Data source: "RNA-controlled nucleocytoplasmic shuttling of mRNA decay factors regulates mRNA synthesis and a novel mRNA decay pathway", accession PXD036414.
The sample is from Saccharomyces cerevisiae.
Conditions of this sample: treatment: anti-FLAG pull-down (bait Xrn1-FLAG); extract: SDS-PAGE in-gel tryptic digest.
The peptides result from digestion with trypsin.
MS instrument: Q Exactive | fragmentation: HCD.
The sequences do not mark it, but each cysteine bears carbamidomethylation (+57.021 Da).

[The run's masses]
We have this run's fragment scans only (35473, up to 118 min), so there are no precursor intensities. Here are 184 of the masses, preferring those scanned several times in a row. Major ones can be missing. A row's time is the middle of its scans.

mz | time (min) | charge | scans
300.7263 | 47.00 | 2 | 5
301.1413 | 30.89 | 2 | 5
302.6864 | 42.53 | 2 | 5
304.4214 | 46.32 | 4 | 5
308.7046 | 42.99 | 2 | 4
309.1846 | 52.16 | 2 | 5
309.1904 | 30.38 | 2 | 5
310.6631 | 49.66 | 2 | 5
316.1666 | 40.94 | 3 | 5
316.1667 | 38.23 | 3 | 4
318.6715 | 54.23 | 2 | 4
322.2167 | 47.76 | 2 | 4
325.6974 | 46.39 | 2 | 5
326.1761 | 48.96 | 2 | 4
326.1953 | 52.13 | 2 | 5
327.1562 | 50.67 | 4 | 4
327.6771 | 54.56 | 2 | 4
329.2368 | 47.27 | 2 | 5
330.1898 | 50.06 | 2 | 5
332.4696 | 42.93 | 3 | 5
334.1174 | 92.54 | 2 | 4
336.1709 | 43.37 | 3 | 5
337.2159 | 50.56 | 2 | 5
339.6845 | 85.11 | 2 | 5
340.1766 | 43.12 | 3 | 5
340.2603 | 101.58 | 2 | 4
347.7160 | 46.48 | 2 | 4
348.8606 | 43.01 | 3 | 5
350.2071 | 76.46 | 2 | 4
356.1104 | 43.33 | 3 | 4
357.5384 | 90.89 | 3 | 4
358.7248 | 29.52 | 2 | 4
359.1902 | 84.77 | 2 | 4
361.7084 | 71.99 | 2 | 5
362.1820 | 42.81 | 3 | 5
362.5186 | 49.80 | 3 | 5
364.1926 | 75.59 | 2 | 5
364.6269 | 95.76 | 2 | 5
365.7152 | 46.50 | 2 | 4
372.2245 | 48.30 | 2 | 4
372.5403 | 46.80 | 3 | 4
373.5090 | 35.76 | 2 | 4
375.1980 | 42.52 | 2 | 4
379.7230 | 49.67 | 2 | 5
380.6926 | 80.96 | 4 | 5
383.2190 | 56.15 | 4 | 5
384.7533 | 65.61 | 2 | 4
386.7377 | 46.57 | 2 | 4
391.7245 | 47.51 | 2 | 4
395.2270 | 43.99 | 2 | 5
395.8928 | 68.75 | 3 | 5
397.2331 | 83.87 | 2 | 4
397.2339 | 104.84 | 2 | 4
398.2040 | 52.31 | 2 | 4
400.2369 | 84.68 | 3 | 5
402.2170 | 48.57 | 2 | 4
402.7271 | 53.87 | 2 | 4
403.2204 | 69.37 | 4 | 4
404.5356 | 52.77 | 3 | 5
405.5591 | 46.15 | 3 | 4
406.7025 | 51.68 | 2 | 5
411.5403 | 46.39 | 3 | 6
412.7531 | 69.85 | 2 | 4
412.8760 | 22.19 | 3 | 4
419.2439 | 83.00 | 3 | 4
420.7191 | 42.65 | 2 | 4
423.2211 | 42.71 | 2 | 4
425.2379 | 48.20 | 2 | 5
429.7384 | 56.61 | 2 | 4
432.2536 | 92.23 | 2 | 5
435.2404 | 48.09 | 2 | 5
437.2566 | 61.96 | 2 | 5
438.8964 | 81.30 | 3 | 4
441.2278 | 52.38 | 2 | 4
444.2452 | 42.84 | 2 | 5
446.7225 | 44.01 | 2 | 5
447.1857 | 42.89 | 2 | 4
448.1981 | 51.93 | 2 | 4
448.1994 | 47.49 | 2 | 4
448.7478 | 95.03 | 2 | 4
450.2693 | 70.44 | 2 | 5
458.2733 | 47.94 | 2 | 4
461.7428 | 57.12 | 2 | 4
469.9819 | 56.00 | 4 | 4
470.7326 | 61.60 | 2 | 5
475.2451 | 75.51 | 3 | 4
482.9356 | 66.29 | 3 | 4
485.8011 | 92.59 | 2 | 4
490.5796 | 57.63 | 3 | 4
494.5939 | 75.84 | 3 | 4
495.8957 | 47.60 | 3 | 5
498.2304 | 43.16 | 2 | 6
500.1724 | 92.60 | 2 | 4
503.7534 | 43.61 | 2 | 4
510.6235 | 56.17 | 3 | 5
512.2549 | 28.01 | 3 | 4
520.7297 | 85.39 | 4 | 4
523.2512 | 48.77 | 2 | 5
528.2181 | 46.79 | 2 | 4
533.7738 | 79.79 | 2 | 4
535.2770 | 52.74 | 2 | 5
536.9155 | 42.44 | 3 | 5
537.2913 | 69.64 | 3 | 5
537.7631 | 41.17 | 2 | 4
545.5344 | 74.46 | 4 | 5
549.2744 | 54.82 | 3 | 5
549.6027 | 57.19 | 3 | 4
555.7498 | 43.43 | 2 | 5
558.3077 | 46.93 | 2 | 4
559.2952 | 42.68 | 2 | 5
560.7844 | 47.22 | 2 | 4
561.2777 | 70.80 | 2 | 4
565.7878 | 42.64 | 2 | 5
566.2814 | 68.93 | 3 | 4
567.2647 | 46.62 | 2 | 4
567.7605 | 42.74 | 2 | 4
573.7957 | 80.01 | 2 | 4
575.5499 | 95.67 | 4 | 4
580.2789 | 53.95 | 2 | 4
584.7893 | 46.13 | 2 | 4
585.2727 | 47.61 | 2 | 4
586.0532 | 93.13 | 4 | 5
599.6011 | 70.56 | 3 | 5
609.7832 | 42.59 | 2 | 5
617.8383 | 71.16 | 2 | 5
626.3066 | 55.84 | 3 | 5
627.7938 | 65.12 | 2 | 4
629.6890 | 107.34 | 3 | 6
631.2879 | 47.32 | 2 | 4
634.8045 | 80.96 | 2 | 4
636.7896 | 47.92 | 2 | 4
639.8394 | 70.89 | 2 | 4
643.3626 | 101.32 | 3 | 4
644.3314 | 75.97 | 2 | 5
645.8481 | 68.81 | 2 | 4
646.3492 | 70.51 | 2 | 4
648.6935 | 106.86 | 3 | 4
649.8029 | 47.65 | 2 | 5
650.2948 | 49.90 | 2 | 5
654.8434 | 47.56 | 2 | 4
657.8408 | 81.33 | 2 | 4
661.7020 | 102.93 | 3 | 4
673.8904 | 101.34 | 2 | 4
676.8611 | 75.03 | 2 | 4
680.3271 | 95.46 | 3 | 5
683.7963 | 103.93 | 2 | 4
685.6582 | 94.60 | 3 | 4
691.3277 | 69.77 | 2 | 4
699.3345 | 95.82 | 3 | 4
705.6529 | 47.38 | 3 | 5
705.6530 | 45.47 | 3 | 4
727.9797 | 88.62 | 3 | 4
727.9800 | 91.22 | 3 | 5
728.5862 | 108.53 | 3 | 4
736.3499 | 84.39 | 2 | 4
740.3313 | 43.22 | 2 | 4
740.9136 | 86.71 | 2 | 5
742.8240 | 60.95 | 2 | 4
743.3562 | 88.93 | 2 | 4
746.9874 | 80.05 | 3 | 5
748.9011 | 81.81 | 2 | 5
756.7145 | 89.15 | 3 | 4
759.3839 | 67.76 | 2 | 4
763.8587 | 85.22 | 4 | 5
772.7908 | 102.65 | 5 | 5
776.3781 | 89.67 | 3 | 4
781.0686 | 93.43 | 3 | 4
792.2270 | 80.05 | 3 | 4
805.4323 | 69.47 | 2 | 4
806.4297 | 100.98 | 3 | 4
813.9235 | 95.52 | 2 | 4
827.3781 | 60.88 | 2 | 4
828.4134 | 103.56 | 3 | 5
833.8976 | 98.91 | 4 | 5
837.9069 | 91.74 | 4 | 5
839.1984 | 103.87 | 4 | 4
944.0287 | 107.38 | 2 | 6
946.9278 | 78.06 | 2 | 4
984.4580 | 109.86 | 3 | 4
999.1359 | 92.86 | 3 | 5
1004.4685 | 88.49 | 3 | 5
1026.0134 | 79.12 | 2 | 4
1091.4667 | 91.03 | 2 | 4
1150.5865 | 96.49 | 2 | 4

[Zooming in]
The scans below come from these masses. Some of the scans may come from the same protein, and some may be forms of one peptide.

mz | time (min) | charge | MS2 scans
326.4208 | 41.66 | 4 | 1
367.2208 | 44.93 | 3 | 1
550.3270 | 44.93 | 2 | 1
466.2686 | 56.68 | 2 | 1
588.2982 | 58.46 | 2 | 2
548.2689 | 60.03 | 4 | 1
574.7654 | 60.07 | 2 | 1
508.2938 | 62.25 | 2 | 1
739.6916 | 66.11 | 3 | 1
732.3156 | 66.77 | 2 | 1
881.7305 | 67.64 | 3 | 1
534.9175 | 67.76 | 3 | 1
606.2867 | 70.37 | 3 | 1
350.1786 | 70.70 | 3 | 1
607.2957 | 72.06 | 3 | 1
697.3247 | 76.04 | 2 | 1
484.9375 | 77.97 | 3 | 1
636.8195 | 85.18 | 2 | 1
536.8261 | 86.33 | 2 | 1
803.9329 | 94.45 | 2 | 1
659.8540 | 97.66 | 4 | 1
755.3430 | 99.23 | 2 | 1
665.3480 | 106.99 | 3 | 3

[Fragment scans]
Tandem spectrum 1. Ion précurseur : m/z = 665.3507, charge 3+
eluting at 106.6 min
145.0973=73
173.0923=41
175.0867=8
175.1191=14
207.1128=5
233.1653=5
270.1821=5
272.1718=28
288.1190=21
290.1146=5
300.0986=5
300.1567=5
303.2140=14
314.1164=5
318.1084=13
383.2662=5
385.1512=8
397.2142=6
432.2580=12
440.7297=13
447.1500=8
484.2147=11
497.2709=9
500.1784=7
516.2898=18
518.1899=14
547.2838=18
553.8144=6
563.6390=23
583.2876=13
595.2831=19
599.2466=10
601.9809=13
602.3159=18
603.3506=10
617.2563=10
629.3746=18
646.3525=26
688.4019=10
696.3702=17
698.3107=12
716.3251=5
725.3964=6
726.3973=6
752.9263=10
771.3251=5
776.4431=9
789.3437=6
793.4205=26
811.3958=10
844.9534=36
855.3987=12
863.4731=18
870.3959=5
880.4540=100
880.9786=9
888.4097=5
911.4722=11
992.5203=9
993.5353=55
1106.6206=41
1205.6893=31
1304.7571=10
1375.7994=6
Ions assigned: -
Peptide matches: unassigned
Several fragments fit a peptide of similar m/z: THNLEPYFESFINNLR (3+), giving y1 175.1191, y4 516.2898, b5 595.2831, y5 629.3746, y6 776.4431, b7 855.3987, y7 863.4731, y8 992.5203

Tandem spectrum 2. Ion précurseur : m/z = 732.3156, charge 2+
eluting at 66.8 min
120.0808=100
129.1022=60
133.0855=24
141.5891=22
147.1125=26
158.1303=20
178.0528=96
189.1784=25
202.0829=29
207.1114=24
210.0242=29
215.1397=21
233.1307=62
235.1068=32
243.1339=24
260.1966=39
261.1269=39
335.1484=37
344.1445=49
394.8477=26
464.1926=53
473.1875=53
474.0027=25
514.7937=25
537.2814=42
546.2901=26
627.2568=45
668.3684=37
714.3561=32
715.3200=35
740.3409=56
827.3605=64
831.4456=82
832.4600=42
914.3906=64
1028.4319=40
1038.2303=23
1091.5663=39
Ions assigned:
y2 +CR: 335.1484
y3 +E: 464.1926
y4 +Y: 627.2568
y5 +L: 740.3409
y6 +S: 827.3605
y7 +S: 914.3906
y8 +N: 1028.4319
b2 +FS: 235.1068
a2: 207.1114
imm. F: 120.0808
Peptide matches: {"FSNSNSSLYECR": "99%"}
From: Exocyst complex component EXO84 (EXO84, P38261)

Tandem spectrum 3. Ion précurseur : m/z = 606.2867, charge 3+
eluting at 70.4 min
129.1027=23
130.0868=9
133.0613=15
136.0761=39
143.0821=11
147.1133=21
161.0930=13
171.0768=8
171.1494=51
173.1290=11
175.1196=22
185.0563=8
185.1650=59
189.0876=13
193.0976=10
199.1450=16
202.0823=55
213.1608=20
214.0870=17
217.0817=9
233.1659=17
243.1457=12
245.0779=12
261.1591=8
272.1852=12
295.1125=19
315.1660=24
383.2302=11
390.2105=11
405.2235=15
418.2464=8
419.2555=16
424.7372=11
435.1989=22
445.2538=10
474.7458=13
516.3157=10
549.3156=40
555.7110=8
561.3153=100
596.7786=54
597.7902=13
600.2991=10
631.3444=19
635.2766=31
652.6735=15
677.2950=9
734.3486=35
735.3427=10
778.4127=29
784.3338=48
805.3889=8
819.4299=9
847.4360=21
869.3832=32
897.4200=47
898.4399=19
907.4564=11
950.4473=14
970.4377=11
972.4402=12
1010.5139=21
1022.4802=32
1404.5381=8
Ions assigned:
y1 +K: 147.1133
y7: 869.3832
y7^2+: 435.1989
y8 +T: 970.4377
b5: 635.2766
b6 +V: 734.3486
b7 +I: 847.4360
b8^2+ +T: 474.7458
b12^2+: 735.3427
y1-H2O: 129.1027
y1-NH3: 130.0868
y7-CH4SO: 805.3889
imm. Y: 136.0761
Peptide matches: {"RGYEEVITPNM(ox)YNSK": "90%"}
From: Threonine--tRNA ligase, cytoplasmic (THS1, P04801)

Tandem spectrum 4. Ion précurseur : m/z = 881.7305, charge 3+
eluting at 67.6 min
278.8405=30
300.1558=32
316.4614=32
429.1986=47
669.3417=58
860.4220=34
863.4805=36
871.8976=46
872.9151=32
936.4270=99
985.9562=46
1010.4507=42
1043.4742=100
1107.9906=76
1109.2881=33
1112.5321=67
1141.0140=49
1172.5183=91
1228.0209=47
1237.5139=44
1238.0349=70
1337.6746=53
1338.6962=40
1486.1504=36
Ions assigned:
y10: 1112.5321
y12 +PK: 1337.6746
y12^2+: 669.3417
y15^2+ +M(ox)EE: 871.8976
y16^2+ +E: 936.4270
y17^2+ +V: 985.9562
y18^2+ +D: 1043.4742
y19^2+ +E: 1107.9906
y20^2+ +E: 1172.5183
b3 +GIE: 300.1558
b4 +E: 429.1986
y21-H2O^2+: 1228.0209
Peptide matches: {"GIEEEDVEM(ox)EEPKPSENSQPTPR": "90%"}
From: Ribosome biogenesis protein SSF2 (SSF2, Q12153)

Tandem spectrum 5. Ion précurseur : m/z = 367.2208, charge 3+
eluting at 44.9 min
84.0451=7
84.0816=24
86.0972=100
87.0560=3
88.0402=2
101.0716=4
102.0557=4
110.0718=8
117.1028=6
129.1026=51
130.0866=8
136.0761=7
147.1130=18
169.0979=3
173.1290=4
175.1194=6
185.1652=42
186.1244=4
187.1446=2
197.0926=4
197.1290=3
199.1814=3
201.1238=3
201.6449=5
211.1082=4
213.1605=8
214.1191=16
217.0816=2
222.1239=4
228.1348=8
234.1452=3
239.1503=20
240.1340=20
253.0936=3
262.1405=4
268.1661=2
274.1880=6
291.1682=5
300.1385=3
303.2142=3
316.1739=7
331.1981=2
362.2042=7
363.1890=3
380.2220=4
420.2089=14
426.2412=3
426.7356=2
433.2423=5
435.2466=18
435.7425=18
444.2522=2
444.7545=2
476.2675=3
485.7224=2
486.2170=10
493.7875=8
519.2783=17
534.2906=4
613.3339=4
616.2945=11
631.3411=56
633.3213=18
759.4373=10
Ions assigned:
y1 +K: 147.1130
y2 +S: 234.1452
y3 +G: 291.1682
y4 +A: 362.2042
y5 +A: 433.2423
y6 +T: 534.2906
y7 +P: 631.3411
y7^2+: 316.1739
y8 +K: 759.4373
y8^2+: 380.2220
y9^2+ +Q: 444.2522
y10^2+ +V: 493.7875
b2 +LV: 213.1605
y1-H2O: 129.1026
y1-NH3: 130.0866
y7-H2O: 613.3339
y9-H2O^2+: 435.2466
y9-NH3^2+: 435.7425
a2: 185.1652
int VQ: 228.1348
imm. Q-NH3: 84.0451
imm. K-NH3: 84.0816
imm. L/I: 86.0972
imm. Q: 101.0716
y9^2+ iso1: 444.7545
Peptide matches: {"LVQKPTAAGSK": "99%"}
From: Actin-binding protein (ABP1, P15891)

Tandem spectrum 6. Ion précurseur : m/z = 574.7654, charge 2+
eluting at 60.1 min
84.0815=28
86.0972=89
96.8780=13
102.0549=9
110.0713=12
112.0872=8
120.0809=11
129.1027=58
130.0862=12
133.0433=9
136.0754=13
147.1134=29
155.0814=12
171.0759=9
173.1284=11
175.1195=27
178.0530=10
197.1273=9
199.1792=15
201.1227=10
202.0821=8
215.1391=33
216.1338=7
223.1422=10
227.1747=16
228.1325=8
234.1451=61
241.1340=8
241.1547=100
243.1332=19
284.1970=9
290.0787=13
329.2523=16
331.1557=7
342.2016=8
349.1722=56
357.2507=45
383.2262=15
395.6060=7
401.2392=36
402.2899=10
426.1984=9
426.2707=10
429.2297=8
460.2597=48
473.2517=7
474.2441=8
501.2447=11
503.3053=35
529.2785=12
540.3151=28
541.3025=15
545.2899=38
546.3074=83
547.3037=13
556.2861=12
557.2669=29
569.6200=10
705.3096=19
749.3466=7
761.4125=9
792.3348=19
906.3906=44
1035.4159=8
Ions assigned:
y1 +R: 175.1195
y4 +PLC: 545.2899
y5 +C: 705.3096
y6 +S: 792.3348
y7 +N: 906.3906
y8 +E: 1035.4159
b2 +LE: 243.1332
b4-H2O: 426.1984
a2: 215.1391
imm. L/I: 86.0972
imm. E: 102.0549
imm. R-NH3: 112.0872
imm. C(cam): 133.0433
Peptide matches: {"LENSCPLCR": "99%"}
From: Protein SAN1 (SAN1, P22470)

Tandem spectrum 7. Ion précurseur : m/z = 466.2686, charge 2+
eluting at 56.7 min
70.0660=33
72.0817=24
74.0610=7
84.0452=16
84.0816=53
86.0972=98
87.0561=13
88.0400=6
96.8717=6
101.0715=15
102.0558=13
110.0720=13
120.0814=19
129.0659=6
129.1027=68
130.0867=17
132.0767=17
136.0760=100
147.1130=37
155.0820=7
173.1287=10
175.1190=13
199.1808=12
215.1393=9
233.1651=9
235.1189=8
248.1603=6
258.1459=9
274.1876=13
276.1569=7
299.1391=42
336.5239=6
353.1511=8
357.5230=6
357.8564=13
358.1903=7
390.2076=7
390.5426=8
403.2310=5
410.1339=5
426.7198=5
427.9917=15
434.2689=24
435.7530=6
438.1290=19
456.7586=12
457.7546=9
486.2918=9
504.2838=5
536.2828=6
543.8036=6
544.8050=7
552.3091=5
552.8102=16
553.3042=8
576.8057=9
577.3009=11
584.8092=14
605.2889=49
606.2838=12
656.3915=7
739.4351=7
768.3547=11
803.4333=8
Ions assigned:
y1 +K: 147.1130
y2 +E: 276.1569
y4 +PI: 486.2918
y7 +M(ox)GL: 803.4333
b6: 656.3915
y1-H2O: 129.1027
y1-NH3: 130.0867
y2-H2O: 258.1459
y7-CH4SO: 739.4351
prec-CH4SO^2+: 434.2689
prec-NH3^2+: 457.7546
imm. P: 70.0660
imm. E-H2O: 84.0452
imm. K-NH3: 84.0816
imm. L/I: 86.0972
imm. E: 102.0558
Peptide matches: {"KM(ox)GLPIEK": "99%"}
From: Threonine synthase (THR4, P16120)

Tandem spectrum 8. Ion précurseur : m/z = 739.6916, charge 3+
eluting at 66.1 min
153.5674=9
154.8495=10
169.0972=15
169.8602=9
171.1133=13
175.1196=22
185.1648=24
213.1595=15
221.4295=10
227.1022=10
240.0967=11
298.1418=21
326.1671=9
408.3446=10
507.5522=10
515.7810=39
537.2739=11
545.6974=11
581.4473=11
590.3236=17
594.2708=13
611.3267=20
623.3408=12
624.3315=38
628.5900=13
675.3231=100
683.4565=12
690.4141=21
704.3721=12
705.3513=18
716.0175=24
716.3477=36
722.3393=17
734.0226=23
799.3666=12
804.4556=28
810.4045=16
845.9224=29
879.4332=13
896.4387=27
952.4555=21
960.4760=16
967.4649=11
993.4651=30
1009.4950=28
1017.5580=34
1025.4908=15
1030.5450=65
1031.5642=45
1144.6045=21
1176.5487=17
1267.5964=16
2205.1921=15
Ions assigned:
y1 +R: 175.1196
y6: 690.4141
y7 +N: 804.4556
y9 +PE: 1030.5450
y9^2+: 515.7810
y10 +N: 1144.6045
y15^2+: 845.9224
y16^2+ +T: 896.4387
y17^2+ +Q: 960.4760
y19^3+ +PE: 716.0175
b2 +AP: 169.0972
b3 +E: 298.1418
b11^2+: 594.2708
prec-NH3^3+: 734.0226
y19^3+ iso1: 716.3477
Peptide matches: {"APEQTSDESKNPENSTLLTR": "90%"}
From: Triacylglycerol lipase 4 (TGL4, P36165)

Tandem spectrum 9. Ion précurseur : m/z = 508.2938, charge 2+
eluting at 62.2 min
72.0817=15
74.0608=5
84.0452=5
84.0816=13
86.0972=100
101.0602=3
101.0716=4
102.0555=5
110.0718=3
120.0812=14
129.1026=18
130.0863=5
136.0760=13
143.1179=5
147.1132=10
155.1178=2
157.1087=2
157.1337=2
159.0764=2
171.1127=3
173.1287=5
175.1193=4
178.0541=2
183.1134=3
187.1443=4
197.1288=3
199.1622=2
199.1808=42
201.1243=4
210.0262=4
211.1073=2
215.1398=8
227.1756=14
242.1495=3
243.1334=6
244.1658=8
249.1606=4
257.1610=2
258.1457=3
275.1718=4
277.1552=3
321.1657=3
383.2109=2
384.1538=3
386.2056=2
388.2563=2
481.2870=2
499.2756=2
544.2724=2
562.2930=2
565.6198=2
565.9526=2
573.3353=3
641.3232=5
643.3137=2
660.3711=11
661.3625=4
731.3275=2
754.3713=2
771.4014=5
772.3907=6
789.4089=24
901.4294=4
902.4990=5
Ions assigned:
y1 +K: 147.1132
y2 +Q: 275.1718
y3 +L: 388.2563
y5 +GQ: 573.3353
y6 +S: 660.3711
y7 +E: 789.4089
y8 +L: 902.4990
b2 +LL: 227.1756
y1-H2O: 129.1026
y1-NH3: 130.0863
y2-H2O: 257.1610
y2-NH3: 258.1457
y7-H2O: 771.4014
y7-NH3: 772.3907
y7-H2O^2+: 386.2056
a2: 199.1808
int LE-CO: 215.1398
int QL: 242.1495
int LE: 243.1334
imm. E-H2O: 84.0452
imm. K-NH3: 84.0816
imm. L/I: 86.0972
imm. Q: 101.0716
imm. E: 102.0555
Peptide matches: {"LLESGQLQK": "99%"}
From: Serine/threonine-protein kinase YPK3 (YPK3, P38070)

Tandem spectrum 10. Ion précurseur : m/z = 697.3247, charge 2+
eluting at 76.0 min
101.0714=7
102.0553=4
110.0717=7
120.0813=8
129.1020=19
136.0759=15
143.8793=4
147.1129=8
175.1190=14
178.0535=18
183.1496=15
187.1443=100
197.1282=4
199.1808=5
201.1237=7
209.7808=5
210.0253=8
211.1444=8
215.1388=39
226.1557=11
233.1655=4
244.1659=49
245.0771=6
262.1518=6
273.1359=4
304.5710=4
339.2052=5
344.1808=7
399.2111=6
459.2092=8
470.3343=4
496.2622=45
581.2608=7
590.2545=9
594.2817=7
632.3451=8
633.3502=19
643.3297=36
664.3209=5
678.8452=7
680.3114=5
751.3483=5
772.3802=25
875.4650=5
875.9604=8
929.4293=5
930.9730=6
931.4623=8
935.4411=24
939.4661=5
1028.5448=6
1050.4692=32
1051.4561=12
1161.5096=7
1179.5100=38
Ions assigned:
y1 +R: 175.1190
y3 +SH: 399.2111
y4 +P: 496.2622
y5 +F: 643.3297
y6 +E: 772.3802
y7 +Y: 935.4411
y8 +D: 1050.4692
y9 +E: 1179.5100
y9^2+: 590.2545
b2 +TL: 215.1388
b3 +E: 344.1808
b4 +D: 459.2092
y9-H2O: 1161.5096
y9-H2O^2+: 581.2608
b2-H2O: 197.1282
a2: 187.1443
int ED: 245.0771
imm. E: 102.0553
imm. H: 110.0717
imm. F: 120.0813
imm. Y: 136.0759
Peptide matches: {"TLEDYEFPSHR": "99%"}
From: Nicotinamide/nicotinic acid mononucleotide adenylyltransferase 1 (NMA1, Q06178)

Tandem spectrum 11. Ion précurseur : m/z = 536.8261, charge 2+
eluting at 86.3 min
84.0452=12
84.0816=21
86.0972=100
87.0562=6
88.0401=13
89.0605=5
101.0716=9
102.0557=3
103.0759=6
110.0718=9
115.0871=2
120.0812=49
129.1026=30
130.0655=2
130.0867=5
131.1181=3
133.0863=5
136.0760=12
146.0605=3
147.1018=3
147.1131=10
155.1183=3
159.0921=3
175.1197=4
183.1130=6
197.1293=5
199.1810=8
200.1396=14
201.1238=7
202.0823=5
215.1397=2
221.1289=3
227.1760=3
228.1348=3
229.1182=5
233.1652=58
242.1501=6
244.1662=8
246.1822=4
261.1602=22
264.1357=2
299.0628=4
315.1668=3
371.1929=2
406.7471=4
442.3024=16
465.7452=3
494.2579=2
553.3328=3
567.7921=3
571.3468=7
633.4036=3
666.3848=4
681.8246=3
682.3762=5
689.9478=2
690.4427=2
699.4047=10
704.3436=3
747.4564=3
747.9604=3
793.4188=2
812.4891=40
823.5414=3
Ions assigned:
y1 +K: 147.1131
y2 +V: 246.1822
y4 +PV: 442.3024
y5 +E: 571.3468
y6 +Q: 699.4047
y7 +L: 812.4891
y7^2+: 406.7471
b2 +FI: 261.1602
y1-H2O: 129.1026
y1-NH3: 130.0867
y5-H2O: 553.3328
y6-NH3: 682.3762
a2: 233.1652
int PV: 197.1293
int IL-CO: 199.1810
int IL: 227.1760
int LQ: 242.1501
int LQE: 371.1929
imm. E-H2O: 84.0452
imm. K-NH3: 84.0816
imm. L/I: 86.0972
imm. Q: 101.0716
imm. E: 102.0557
imm. F: 120.0812
Peptide matches: {"FILQEPVVK": "99%"}
From: Vacuolar import and degradation protein 27 (VID27, P40157)

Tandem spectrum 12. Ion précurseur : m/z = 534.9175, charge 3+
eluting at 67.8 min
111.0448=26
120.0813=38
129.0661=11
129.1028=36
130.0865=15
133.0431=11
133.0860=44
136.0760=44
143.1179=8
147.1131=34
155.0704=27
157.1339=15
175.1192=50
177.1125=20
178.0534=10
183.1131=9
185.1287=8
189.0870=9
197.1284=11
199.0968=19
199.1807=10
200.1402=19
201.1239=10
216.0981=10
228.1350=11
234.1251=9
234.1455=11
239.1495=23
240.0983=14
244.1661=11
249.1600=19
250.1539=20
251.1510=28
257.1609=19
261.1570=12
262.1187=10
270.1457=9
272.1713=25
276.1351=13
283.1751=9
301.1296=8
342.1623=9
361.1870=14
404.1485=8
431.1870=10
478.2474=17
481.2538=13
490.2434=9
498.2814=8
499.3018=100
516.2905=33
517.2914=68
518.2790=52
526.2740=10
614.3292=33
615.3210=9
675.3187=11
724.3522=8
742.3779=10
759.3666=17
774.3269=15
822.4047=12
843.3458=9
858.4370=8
Ions assigned:
y1 +R: 175.1192
y4 +PNL: 499.3018
y4^2+: 250.1539
y5 +D: 614.3292
y6 +Q: 742.3779
b2 +LH: 251.1510
b6: 774.3269
b7^2+ +S: 431.1870
b4-H2O: 481.2538
b7-H2O: 843.3458
imm. F: 120.0813
imm. C(cam): 133.0431
Peptide matches: {"LHTFCDSQDPNLR": "99%"}
From: AP-3 complex subunit delta (APL5, Q08951)

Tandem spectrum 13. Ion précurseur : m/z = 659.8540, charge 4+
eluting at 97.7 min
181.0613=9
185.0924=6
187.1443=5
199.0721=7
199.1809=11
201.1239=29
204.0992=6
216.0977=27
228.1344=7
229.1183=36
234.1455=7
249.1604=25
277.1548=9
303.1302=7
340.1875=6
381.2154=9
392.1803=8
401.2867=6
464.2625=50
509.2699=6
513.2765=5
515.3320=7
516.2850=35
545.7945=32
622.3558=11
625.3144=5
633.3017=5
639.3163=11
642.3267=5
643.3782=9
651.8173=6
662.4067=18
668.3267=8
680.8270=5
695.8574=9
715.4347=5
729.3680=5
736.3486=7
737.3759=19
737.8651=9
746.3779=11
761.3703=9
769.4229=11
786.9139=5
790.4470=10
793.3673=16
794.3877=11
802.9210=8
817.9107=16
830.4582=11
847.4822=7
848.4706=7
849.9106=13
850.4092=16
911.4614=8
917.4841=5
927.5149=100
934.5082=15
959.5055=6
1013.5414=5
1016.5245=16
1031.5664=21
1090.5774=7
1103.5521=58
Ions assigned:
y3 +LLR: 401.2867
y4 +N: 515.3320
y5 +F: 662.4067
y6 +Q: 790.4470
y7 +G: 847.4822
y8 +S: 934.5082
y9 +P: 1031.5664
y9^2+: 516.2850
b11^2+: 639.3163
b12^2+ +I: 695.8574
b13^2+ +T: 746.3779
b14^2+ +I: 802.9210
y7-NH3: 830.4582
y8-NH3: 917.4841
y9-H2O: 1013.5414
b13-H2O^2+: 737.3759
b13-NH3^2+: 737.8651
int PEL: 340.1875
Peptide matches: {"KFM(ox)ESGNKPELITIPSGQFNLLR via the M+1 peak": "90%"}
From: Vacuolar import and degradation protein 27 (VID27, P40157)

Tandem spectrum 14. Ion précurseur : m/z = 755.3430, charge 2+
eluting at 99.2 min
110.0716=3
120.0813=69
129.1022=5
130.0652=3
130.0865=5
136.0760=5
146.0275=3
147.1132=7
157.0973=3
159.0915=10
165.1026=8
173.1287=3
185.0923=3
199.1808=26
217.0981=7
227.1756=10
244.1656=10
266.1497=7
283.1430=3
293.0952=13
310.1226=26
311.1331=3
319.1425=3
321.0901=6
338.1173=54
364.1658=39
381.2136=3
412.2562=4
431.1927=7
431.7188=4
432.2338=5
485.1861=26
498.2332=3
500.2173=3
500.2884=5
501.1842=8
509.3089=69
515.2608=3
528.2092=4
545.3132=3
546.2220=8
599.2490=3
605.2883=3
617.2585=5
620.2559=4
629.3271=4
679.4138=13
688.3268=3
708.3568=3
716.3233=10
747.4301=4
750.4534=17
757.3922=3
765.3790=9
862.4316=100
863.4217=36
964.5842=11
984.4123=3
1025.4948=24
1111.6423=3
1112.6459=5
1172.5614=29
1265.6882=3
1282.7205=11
Ions assigned: -
Peptide matches: no reliable match

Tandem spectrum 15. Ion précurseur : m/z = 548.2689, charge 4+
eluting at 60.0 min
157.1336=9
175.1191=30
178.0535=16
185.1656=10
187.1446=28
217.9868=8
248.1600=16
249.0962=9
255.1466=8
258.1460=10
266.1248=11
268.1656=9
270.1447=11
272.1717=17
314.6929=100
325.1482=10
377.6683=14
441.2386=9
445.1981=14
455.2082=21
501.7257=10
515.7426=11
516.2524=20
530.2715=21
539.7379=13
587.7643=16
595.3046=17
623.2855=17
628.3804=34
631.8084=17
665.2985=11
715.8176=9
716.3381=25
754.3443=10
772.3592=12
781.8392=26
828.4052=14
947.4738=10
Ions assigned:
y1 +R: 175.1191
y5: 628.3804
y5^2+: 314.6929
b2 +HQ: 266.1248
b7^2+: 445.1981
b8^2+ +L: 501.7257
b10^2+ +DG: 587.7643
b11^2+ +A: 623.2855
b14^2+ +TTD: 781.8392
b2-NH3: 249.0962
b12-NH3^2+: 665.2985
b13-NH3^2+: 715.8176
Peptide matches: {"HQIEEDHLDGATTDPEVKR": "90%"}
From: Histone acetyltransferase GCN5 (GCN5, Q03330)

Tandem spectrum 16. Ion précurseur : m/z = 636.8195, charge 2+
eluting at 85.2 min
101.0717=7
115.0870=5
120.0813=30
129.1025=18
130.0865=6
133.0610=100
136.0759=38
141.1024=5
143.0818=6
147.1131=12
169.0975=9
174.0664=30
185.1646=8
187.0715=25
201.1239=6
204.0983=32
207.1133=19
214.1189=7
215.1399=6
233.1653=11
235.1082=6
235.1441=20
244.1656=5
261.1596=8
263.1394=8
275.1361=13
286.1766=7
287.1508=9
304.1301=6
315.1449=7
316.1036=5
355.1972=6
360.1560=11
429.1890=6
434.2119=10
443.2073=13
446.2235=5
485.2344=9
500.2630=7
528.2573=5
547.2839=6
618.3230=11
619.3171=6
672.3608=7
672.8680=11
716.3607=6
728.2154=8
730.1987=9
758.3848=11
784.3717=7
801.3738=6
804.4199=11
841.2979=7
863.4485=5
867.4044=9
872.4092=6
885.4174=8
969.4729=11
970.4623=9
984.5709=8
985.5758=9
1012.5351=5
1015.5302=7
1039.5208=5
Ions assigned:
y5: 547.2839
y6 +A: 618.3230
y8 +SV: 804.4199
b2 +SF: 235.1082
b3-H2O: 304.1301
a2: 207.1133
imm. F: 120.0813
Peptide matches: {"SFSFSVASPTSR": "90%"}
From: Triacylglycerol lipase 4 (TGL4, P36165)

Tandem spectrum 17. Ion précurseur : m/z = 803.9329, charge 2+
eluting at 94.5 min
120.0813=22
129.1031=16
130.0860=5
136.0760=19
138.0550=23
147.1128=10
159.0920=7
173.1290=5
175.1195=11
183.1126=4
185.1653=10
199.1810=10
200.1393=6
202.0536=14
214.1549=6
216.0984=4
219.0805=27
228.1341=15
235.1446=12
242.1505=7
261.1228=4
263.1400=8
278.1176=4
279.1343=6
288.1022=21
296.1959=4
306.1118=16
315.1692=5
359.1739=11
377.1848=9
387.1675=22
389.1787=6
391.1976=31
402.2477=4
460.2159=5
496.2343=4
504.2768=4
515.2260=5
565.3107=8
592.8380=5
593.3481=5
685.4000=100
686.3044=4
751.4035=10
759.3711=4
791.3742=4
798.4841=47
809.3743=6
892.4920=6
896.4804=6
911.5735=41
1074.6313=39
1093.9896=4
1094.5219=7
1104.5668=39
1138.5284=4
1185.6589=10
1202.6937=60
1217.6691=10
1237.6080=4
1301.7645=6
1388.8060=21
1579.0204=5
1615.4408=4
Ions assigned:
y1 +R: 175.1195
y6: 685.4000
y7 +L: 798.4841
y8 +L: 911.5735
y9 +Y: 1074.6313
y10 +Q: 1202.6937
y11 +V: 1301.7645
y12 +S: 1388.8060
b2 +AM(ox): 219.0805
b3 +S: 306.1118
y10-NH3: 1185.6589
y10-H2O^2+: 592.8380
b3-H2O: 288.1022
b4-H2O: 387.1675
b5-H2O: 515.2260
b7-H2O: 791.3742
a3: 278.1176
int VQ-CO: 200.1393
int VQ: 228.1341
int SVQ: 315.1692
int VQY: 391.1976
imm. Y: 136.0760
Peptide matches: {"AM(ox)SVQYLLPNSVIR": "99%"}
From: Nicotinamide/nicotinic acid mononucleotide adenylyltransferase 1 (NMA1, Q06178)

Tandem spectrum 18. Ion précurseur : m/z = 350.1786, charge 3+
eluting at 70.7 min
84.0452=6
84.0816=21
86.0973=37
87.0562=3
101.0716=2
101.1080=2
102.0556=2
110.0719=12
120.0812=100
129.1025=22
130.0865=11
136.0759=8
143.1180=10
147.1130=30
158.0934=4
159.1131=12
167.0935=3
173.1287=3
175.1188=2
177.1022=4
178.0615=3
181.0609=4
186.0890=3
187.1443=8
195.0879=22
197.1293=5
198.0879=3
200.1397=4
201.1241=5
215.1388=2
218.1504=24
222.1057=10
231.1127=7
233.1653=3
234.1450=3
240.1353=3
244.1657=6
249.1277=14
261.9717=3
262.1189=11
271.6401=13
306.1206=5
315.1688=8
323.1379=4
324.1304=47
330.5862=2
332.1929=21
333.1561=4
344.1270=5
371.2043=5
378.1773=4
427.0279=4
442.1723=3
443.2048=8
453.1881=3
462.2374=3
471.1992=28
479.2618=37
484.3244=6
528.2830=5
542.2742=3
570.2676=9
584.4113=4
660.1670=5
Ions assigned:
y1 +K: 147.1130
y2 +A: 218.1504
y3 +N: 332.1929
y4 +F: 479.2618
y4^2+: 240.1353
b2 +GH: 195.0879
b3 +E: 324.1304
b4 +F: 471.1992
b5 +V: 570.2676
y1-H2O: 129.1025
y1-NH3: 130.0865
y2-H2O: 200.1397
y2-NH3: 201.1241
y3-NH3: 315.1688
y4-NH3: 462.2374
b3-H2O: 306.1206
b4-H2O: 453.1881
a2: 167.0935
a4: 443.2048
a5: 542.2742
int NA-CO: 158.0934
int NA: 186.0890
int FN: 262.1189
int FNA: 333.1561
imm. E-H2O: 84.0452
imm. K-NH3: 84.0816
imm. N: 87.0562
imm. K: 101.1080
imm. E: 102.0556
imm. H: 110.0719
imm. F: 120.0812
Peptide matches: {"GHEFVFNAK": "99%"}
From: Lanosterol 14-alpha demethylase CYP51 (ERG11, P10614)

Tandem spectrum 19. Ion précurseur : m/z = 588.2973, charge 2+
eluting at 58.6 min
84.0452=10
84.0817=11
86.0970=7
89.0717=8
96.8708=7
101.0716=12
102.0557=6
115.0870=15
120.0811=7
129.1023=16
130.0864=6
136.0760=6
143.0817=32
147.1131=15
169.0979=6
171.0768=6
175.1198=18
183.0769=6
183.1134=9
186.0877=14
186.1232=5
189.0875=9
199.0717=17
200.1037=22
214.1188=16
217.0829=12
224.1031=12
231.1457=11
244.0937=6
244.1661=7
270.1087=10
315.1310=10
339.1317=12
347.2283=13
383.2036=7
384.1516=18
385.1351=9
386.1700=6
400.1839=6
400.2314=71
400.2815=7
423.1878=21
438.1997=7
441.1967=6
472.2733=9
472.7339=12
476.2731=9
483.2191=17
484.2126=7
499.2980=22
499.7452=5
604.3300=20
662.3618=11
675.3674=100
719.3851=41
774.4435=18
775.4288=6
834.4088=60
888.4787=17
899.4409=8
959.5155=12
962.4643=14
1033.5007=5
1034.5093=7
Ions assigned: -
Peptide matches: none found
Several fragments fit a peptide of similar m/z: ESANVAQESLK (2+), giving y1 147.1131, b2 217.0829, y3 347.2283, y4 476.2731, y5 604.3300, y6 675.3674, y8 888.4787, y9 959.5155

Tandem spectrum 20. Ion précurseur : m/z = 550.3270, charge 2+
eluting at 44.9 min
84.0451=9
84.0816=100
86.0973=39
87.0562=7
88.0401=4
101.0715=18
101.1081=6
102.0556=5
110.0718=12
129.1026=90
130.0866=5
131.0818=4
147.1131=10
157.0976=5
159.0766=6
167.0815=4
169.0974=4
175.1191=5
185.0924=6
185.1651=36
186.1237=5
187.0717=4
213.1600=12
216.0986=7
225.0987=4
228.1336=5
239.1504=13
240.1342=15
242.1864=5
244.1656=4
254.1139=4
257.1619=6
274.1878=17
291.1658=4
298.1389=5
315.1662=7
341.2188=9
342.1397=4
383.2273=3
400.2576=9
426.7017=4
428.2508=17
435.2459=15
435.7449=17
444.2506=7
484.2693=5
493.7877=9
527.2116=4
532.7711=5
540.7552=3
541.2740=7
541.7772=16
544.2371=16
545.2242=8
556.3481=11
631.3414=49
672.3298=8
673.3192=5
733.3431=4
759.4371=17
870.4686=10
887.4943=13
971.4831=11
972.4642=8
The same neutral mass as scan 5, in a different charge state and at about the same time. The peaks in common include that scan's b2, y1, y3, y7, y8, y9^2+ and y10^2+.
Ions assigned:
y1 +K: 147.1131
y3 +GS: 291.1658
y7: 631.3414
y8 +K: 759.4371
y9 +Q: 887.4943
y9^2+: 444.2506
y10^2+ +V: 493.7877
b2 +LV: 213.1600
b3 +Q: 341.2188
y1-H2O: 129.1026
y1-NH3: 130.0866
y9-NH3: 870.4686
y9-H2O^2+: 435.2459
a2: 185.1651
int AGS: 216.0986
imm. Q-NH3: 84.0451
imm. K-NH3: 84.0816
imm. L/I: 86.0973
imm. Q: 101.0715
imm. K: 101.1081
Peptide matches: {"LVQKPTAAGSK": "99%"}
From: Actin-binding protein (ABP1, P15891)

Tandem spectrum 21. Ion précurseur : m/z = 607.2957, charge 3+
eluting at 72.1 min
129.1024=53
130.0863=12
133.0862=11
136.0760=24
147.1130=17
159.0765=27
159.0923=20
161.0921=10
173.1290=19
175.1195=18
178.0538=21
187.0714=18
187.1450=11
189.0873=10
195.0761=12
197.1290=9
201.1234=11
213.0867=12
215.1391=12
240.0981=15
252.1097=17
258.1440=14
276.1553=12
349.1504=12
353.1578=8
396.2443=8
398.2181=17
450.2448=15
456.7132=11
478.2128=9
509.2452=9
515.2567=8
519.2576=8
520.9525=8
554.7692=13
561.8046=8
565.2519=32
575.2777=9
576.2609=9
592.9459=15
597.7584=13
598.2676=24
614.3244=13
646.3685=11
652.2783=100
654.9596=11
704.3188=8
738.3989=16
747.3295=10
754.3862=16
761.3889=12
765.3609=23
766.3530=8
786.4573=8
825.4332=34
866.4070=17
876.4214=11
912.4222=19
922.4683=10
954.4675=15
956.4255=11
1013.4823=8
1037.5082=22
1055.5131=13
Ions assigned:
y1 +K: 147.1130
y2 +E: 276.1553
y4 +SD: 478.2128
y5 +S: 565.2519
y6 +S: 652.2783
y7 +L: 765.3609
y8 +T: 866.4070
b3 +LFH: 398.2181
b7: 754.3862
b8 +A: 825.4332
b9 +E: 954.4675
b10 +T: 1055.5131
y1-H2O: 129.1024
y1-NH3: 130.0863
y2-H2O: 258.1440
b10-H2O: 1037.5082
b10-H2O^2+: 519.2576
Peptide matches: {"LFHPTSAAETLSSSDEK": "99%"}
From: Serine/threonine-protein kinase PKH2 (PKH2, Q12236)

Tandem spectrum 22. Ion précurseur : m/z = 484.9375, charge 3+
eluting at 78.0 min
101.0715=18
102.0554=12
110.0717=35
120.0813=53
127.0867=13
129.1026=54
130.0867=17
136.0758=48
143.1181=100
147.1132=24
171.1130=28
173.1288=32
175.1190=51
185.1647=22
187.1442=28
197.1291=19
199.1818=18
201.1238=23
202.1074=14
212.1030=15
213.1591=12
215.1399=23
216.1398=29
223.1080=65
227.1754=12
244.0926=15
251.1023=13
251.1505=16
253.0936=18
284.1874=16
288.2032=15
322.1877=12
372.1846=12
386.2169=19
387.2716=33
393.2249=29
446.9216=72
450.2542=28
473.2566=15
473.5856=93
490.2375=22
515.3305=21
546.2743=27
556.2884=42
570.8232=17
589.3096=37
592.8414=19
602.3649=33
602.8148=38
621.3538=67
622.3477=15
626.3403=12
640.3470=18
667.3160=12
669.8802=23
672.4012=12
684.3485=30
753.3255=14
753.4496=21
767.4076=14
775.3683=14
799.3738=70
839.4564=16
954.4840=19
Ions assigned:
y1 +R: 175.1190
y2 +L: 288.2032
y3 +V: 387.2716
y4 +Q: 515.3305
y5 +S: 602.3649
y10^2+: 592.8414
y11^2+ +G: 621.3538
y12^2+ +P: 669.8802
y12^3+: 446.9216
b2 +NP: 212.1030
imm. Q: 101.0715
imm. E: 102.0554
Peptide matches: {"NPGERPSLSQVLR": "99%"}
From: Putative serine/threonine-protein kinase YPL150W (YPL150W, Q12152)
Likely interfering peptide: SYLHDHIVWER (3+), giving b2 251.1023, y3 490.2375, y4 589.3096, y6 839.4564, y7 954.4840

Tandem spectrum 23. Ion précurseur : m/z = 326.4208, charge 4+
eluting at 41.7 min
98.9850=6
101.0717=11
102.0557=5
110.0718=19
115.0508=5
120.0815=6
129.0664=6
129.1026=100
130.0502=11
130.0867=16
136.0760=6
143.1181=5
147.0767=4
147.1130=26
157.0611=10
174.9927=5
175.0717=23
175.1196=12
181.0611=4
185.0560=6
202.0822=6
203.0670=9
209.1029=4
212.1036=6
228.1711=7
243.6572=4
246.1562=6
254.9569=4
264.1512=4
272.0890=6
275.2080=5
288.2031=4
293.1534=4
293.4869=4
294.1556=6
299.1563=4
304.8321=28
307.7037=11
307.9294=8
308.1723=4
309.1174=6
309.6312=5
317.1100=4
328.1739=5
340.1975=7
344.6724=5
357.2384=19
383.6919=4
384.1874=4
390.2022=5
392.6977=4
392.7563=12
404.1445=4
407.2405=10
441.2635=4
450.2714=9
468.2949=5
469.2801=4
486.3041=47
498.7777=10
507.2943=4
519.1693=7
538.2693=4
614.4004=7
Ions assigned:
y1 +K: 147.1130
y2 +K: 275.2080
y4 +PN: 486.3041
y4^2+: 243.6572
y5 +K: 614.4004
y5^2+: 307.7037
y6^2+ +V: 357.2384
y7^2+ +A: 392.7563
y8^2+ +D: 450.2714
y9^2+ +N: 507.2943
b2 +DS: 203.0670
b4 +SN: 404.1445
b5 +D: 519.1693
y1-H2O: 129.1026
y1-NH3: 130.0867
y4-H2O: 468.2949
y4-NH3: 469.2801
y8-H2O^2+: 441.2635
y9-NH3^2+: 498.7777
b2-H2O: 185.0560
b3-H2O: 272.0890
a2: 175.0717
int SND: 317.1100
int KPN: 340.1975
Peptide matches: {"DSSNDAVKPNKK": "99%"}
From: Threonine--tRNA ligase, cytoplasmic (THS1, P04801)

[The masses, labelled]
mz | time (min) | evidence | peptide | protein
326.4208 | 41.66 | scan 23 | DSSNDAVKPNKK | THS1
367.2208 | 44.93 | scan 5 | LVQKPTAAGSK | ABP1
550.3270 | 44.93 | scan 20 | LVQKPTAAGSK | ABP1
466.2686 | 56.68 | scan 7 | KM(ox)GLPIEK | THR4
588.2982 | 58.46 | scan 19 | unknown | -
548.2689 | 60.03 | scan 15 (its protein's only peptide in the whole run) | HQIEEDHLDGATTDPEVKR | GCN5 (rests on one peptide)
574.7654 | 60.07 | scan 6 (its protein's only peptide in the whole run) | LENSCPLCR | SAN1 (rests on one peptide)
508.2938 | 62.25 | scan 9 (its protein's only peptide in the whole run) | LLESGQLQK | YPK3 (rests on one peptide)
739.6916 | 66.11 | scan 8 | APEQTSDESKNPENSTLLTR | TGL4
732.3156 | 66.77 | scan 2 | FSNSNSSLYECR | EXO84
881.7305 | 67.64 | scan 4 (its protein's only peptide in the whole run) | GIEEEDVEM(ox)EEPKPSENSQPTPR | SSF2 (rests on one peptide)
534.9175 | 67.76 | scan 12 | LHTFCDSQDPNLR | APL5
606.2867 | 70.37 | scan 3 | RGYEEVITPNM(ox)YNSK | THS1
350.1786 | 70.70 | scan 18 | GHEFVFNAK | ERG11
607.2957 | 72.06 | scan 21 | LFHPTSAAETLSSSDEK | PKH2
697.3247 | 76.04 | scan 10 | TLEDYEFPSHR | NMA1
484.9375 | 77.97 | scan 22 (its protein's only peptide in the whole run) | NPGERPSLSQVLR | YPL150W (rests on one peptide)
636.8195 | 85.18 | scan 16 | SFSFSVASPTSR | TGL4
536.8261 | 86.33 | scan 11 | FILQEPVVK | VID27
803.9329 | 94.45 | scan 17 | AM(ox)SVQYLLPNSVIR | NMA1
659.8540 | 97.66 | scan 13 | KFM(ox)ESGNKPELITIPSGQFNLLR via the M+1 peak | VID27
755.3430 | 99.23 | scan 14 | unknown | -
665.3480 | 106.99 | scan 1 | unknown | -

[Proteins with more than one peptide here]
- Scans 3 and 23: 2 peptides of Threonine--tRNA ligase, cytoplasmic (THS1, P04801). These scans cover residues 19-30 and 374-388 of its 734 residues.
- Scans 8 and 16: 2 peptides of Triacylglycerol lipase 4 (TGL4, P36165). These scans cover residues 655-674 and 749-760 of its 910 residues.
- Scans 10 and 17: 2 peptides of Nicotinamide/nicotinic acid mononucleotide adenylyltransferase 1 (NMA1, Q06178). These scans cover residues 143-153 and 365-378 of its 401 residues.
- Scans 11 and 13: 2 peptides of Vacuolar import and degradation protein 27 (VID27, P40157). These scans cover residues 6-28 and 250-258 of its 782 residues.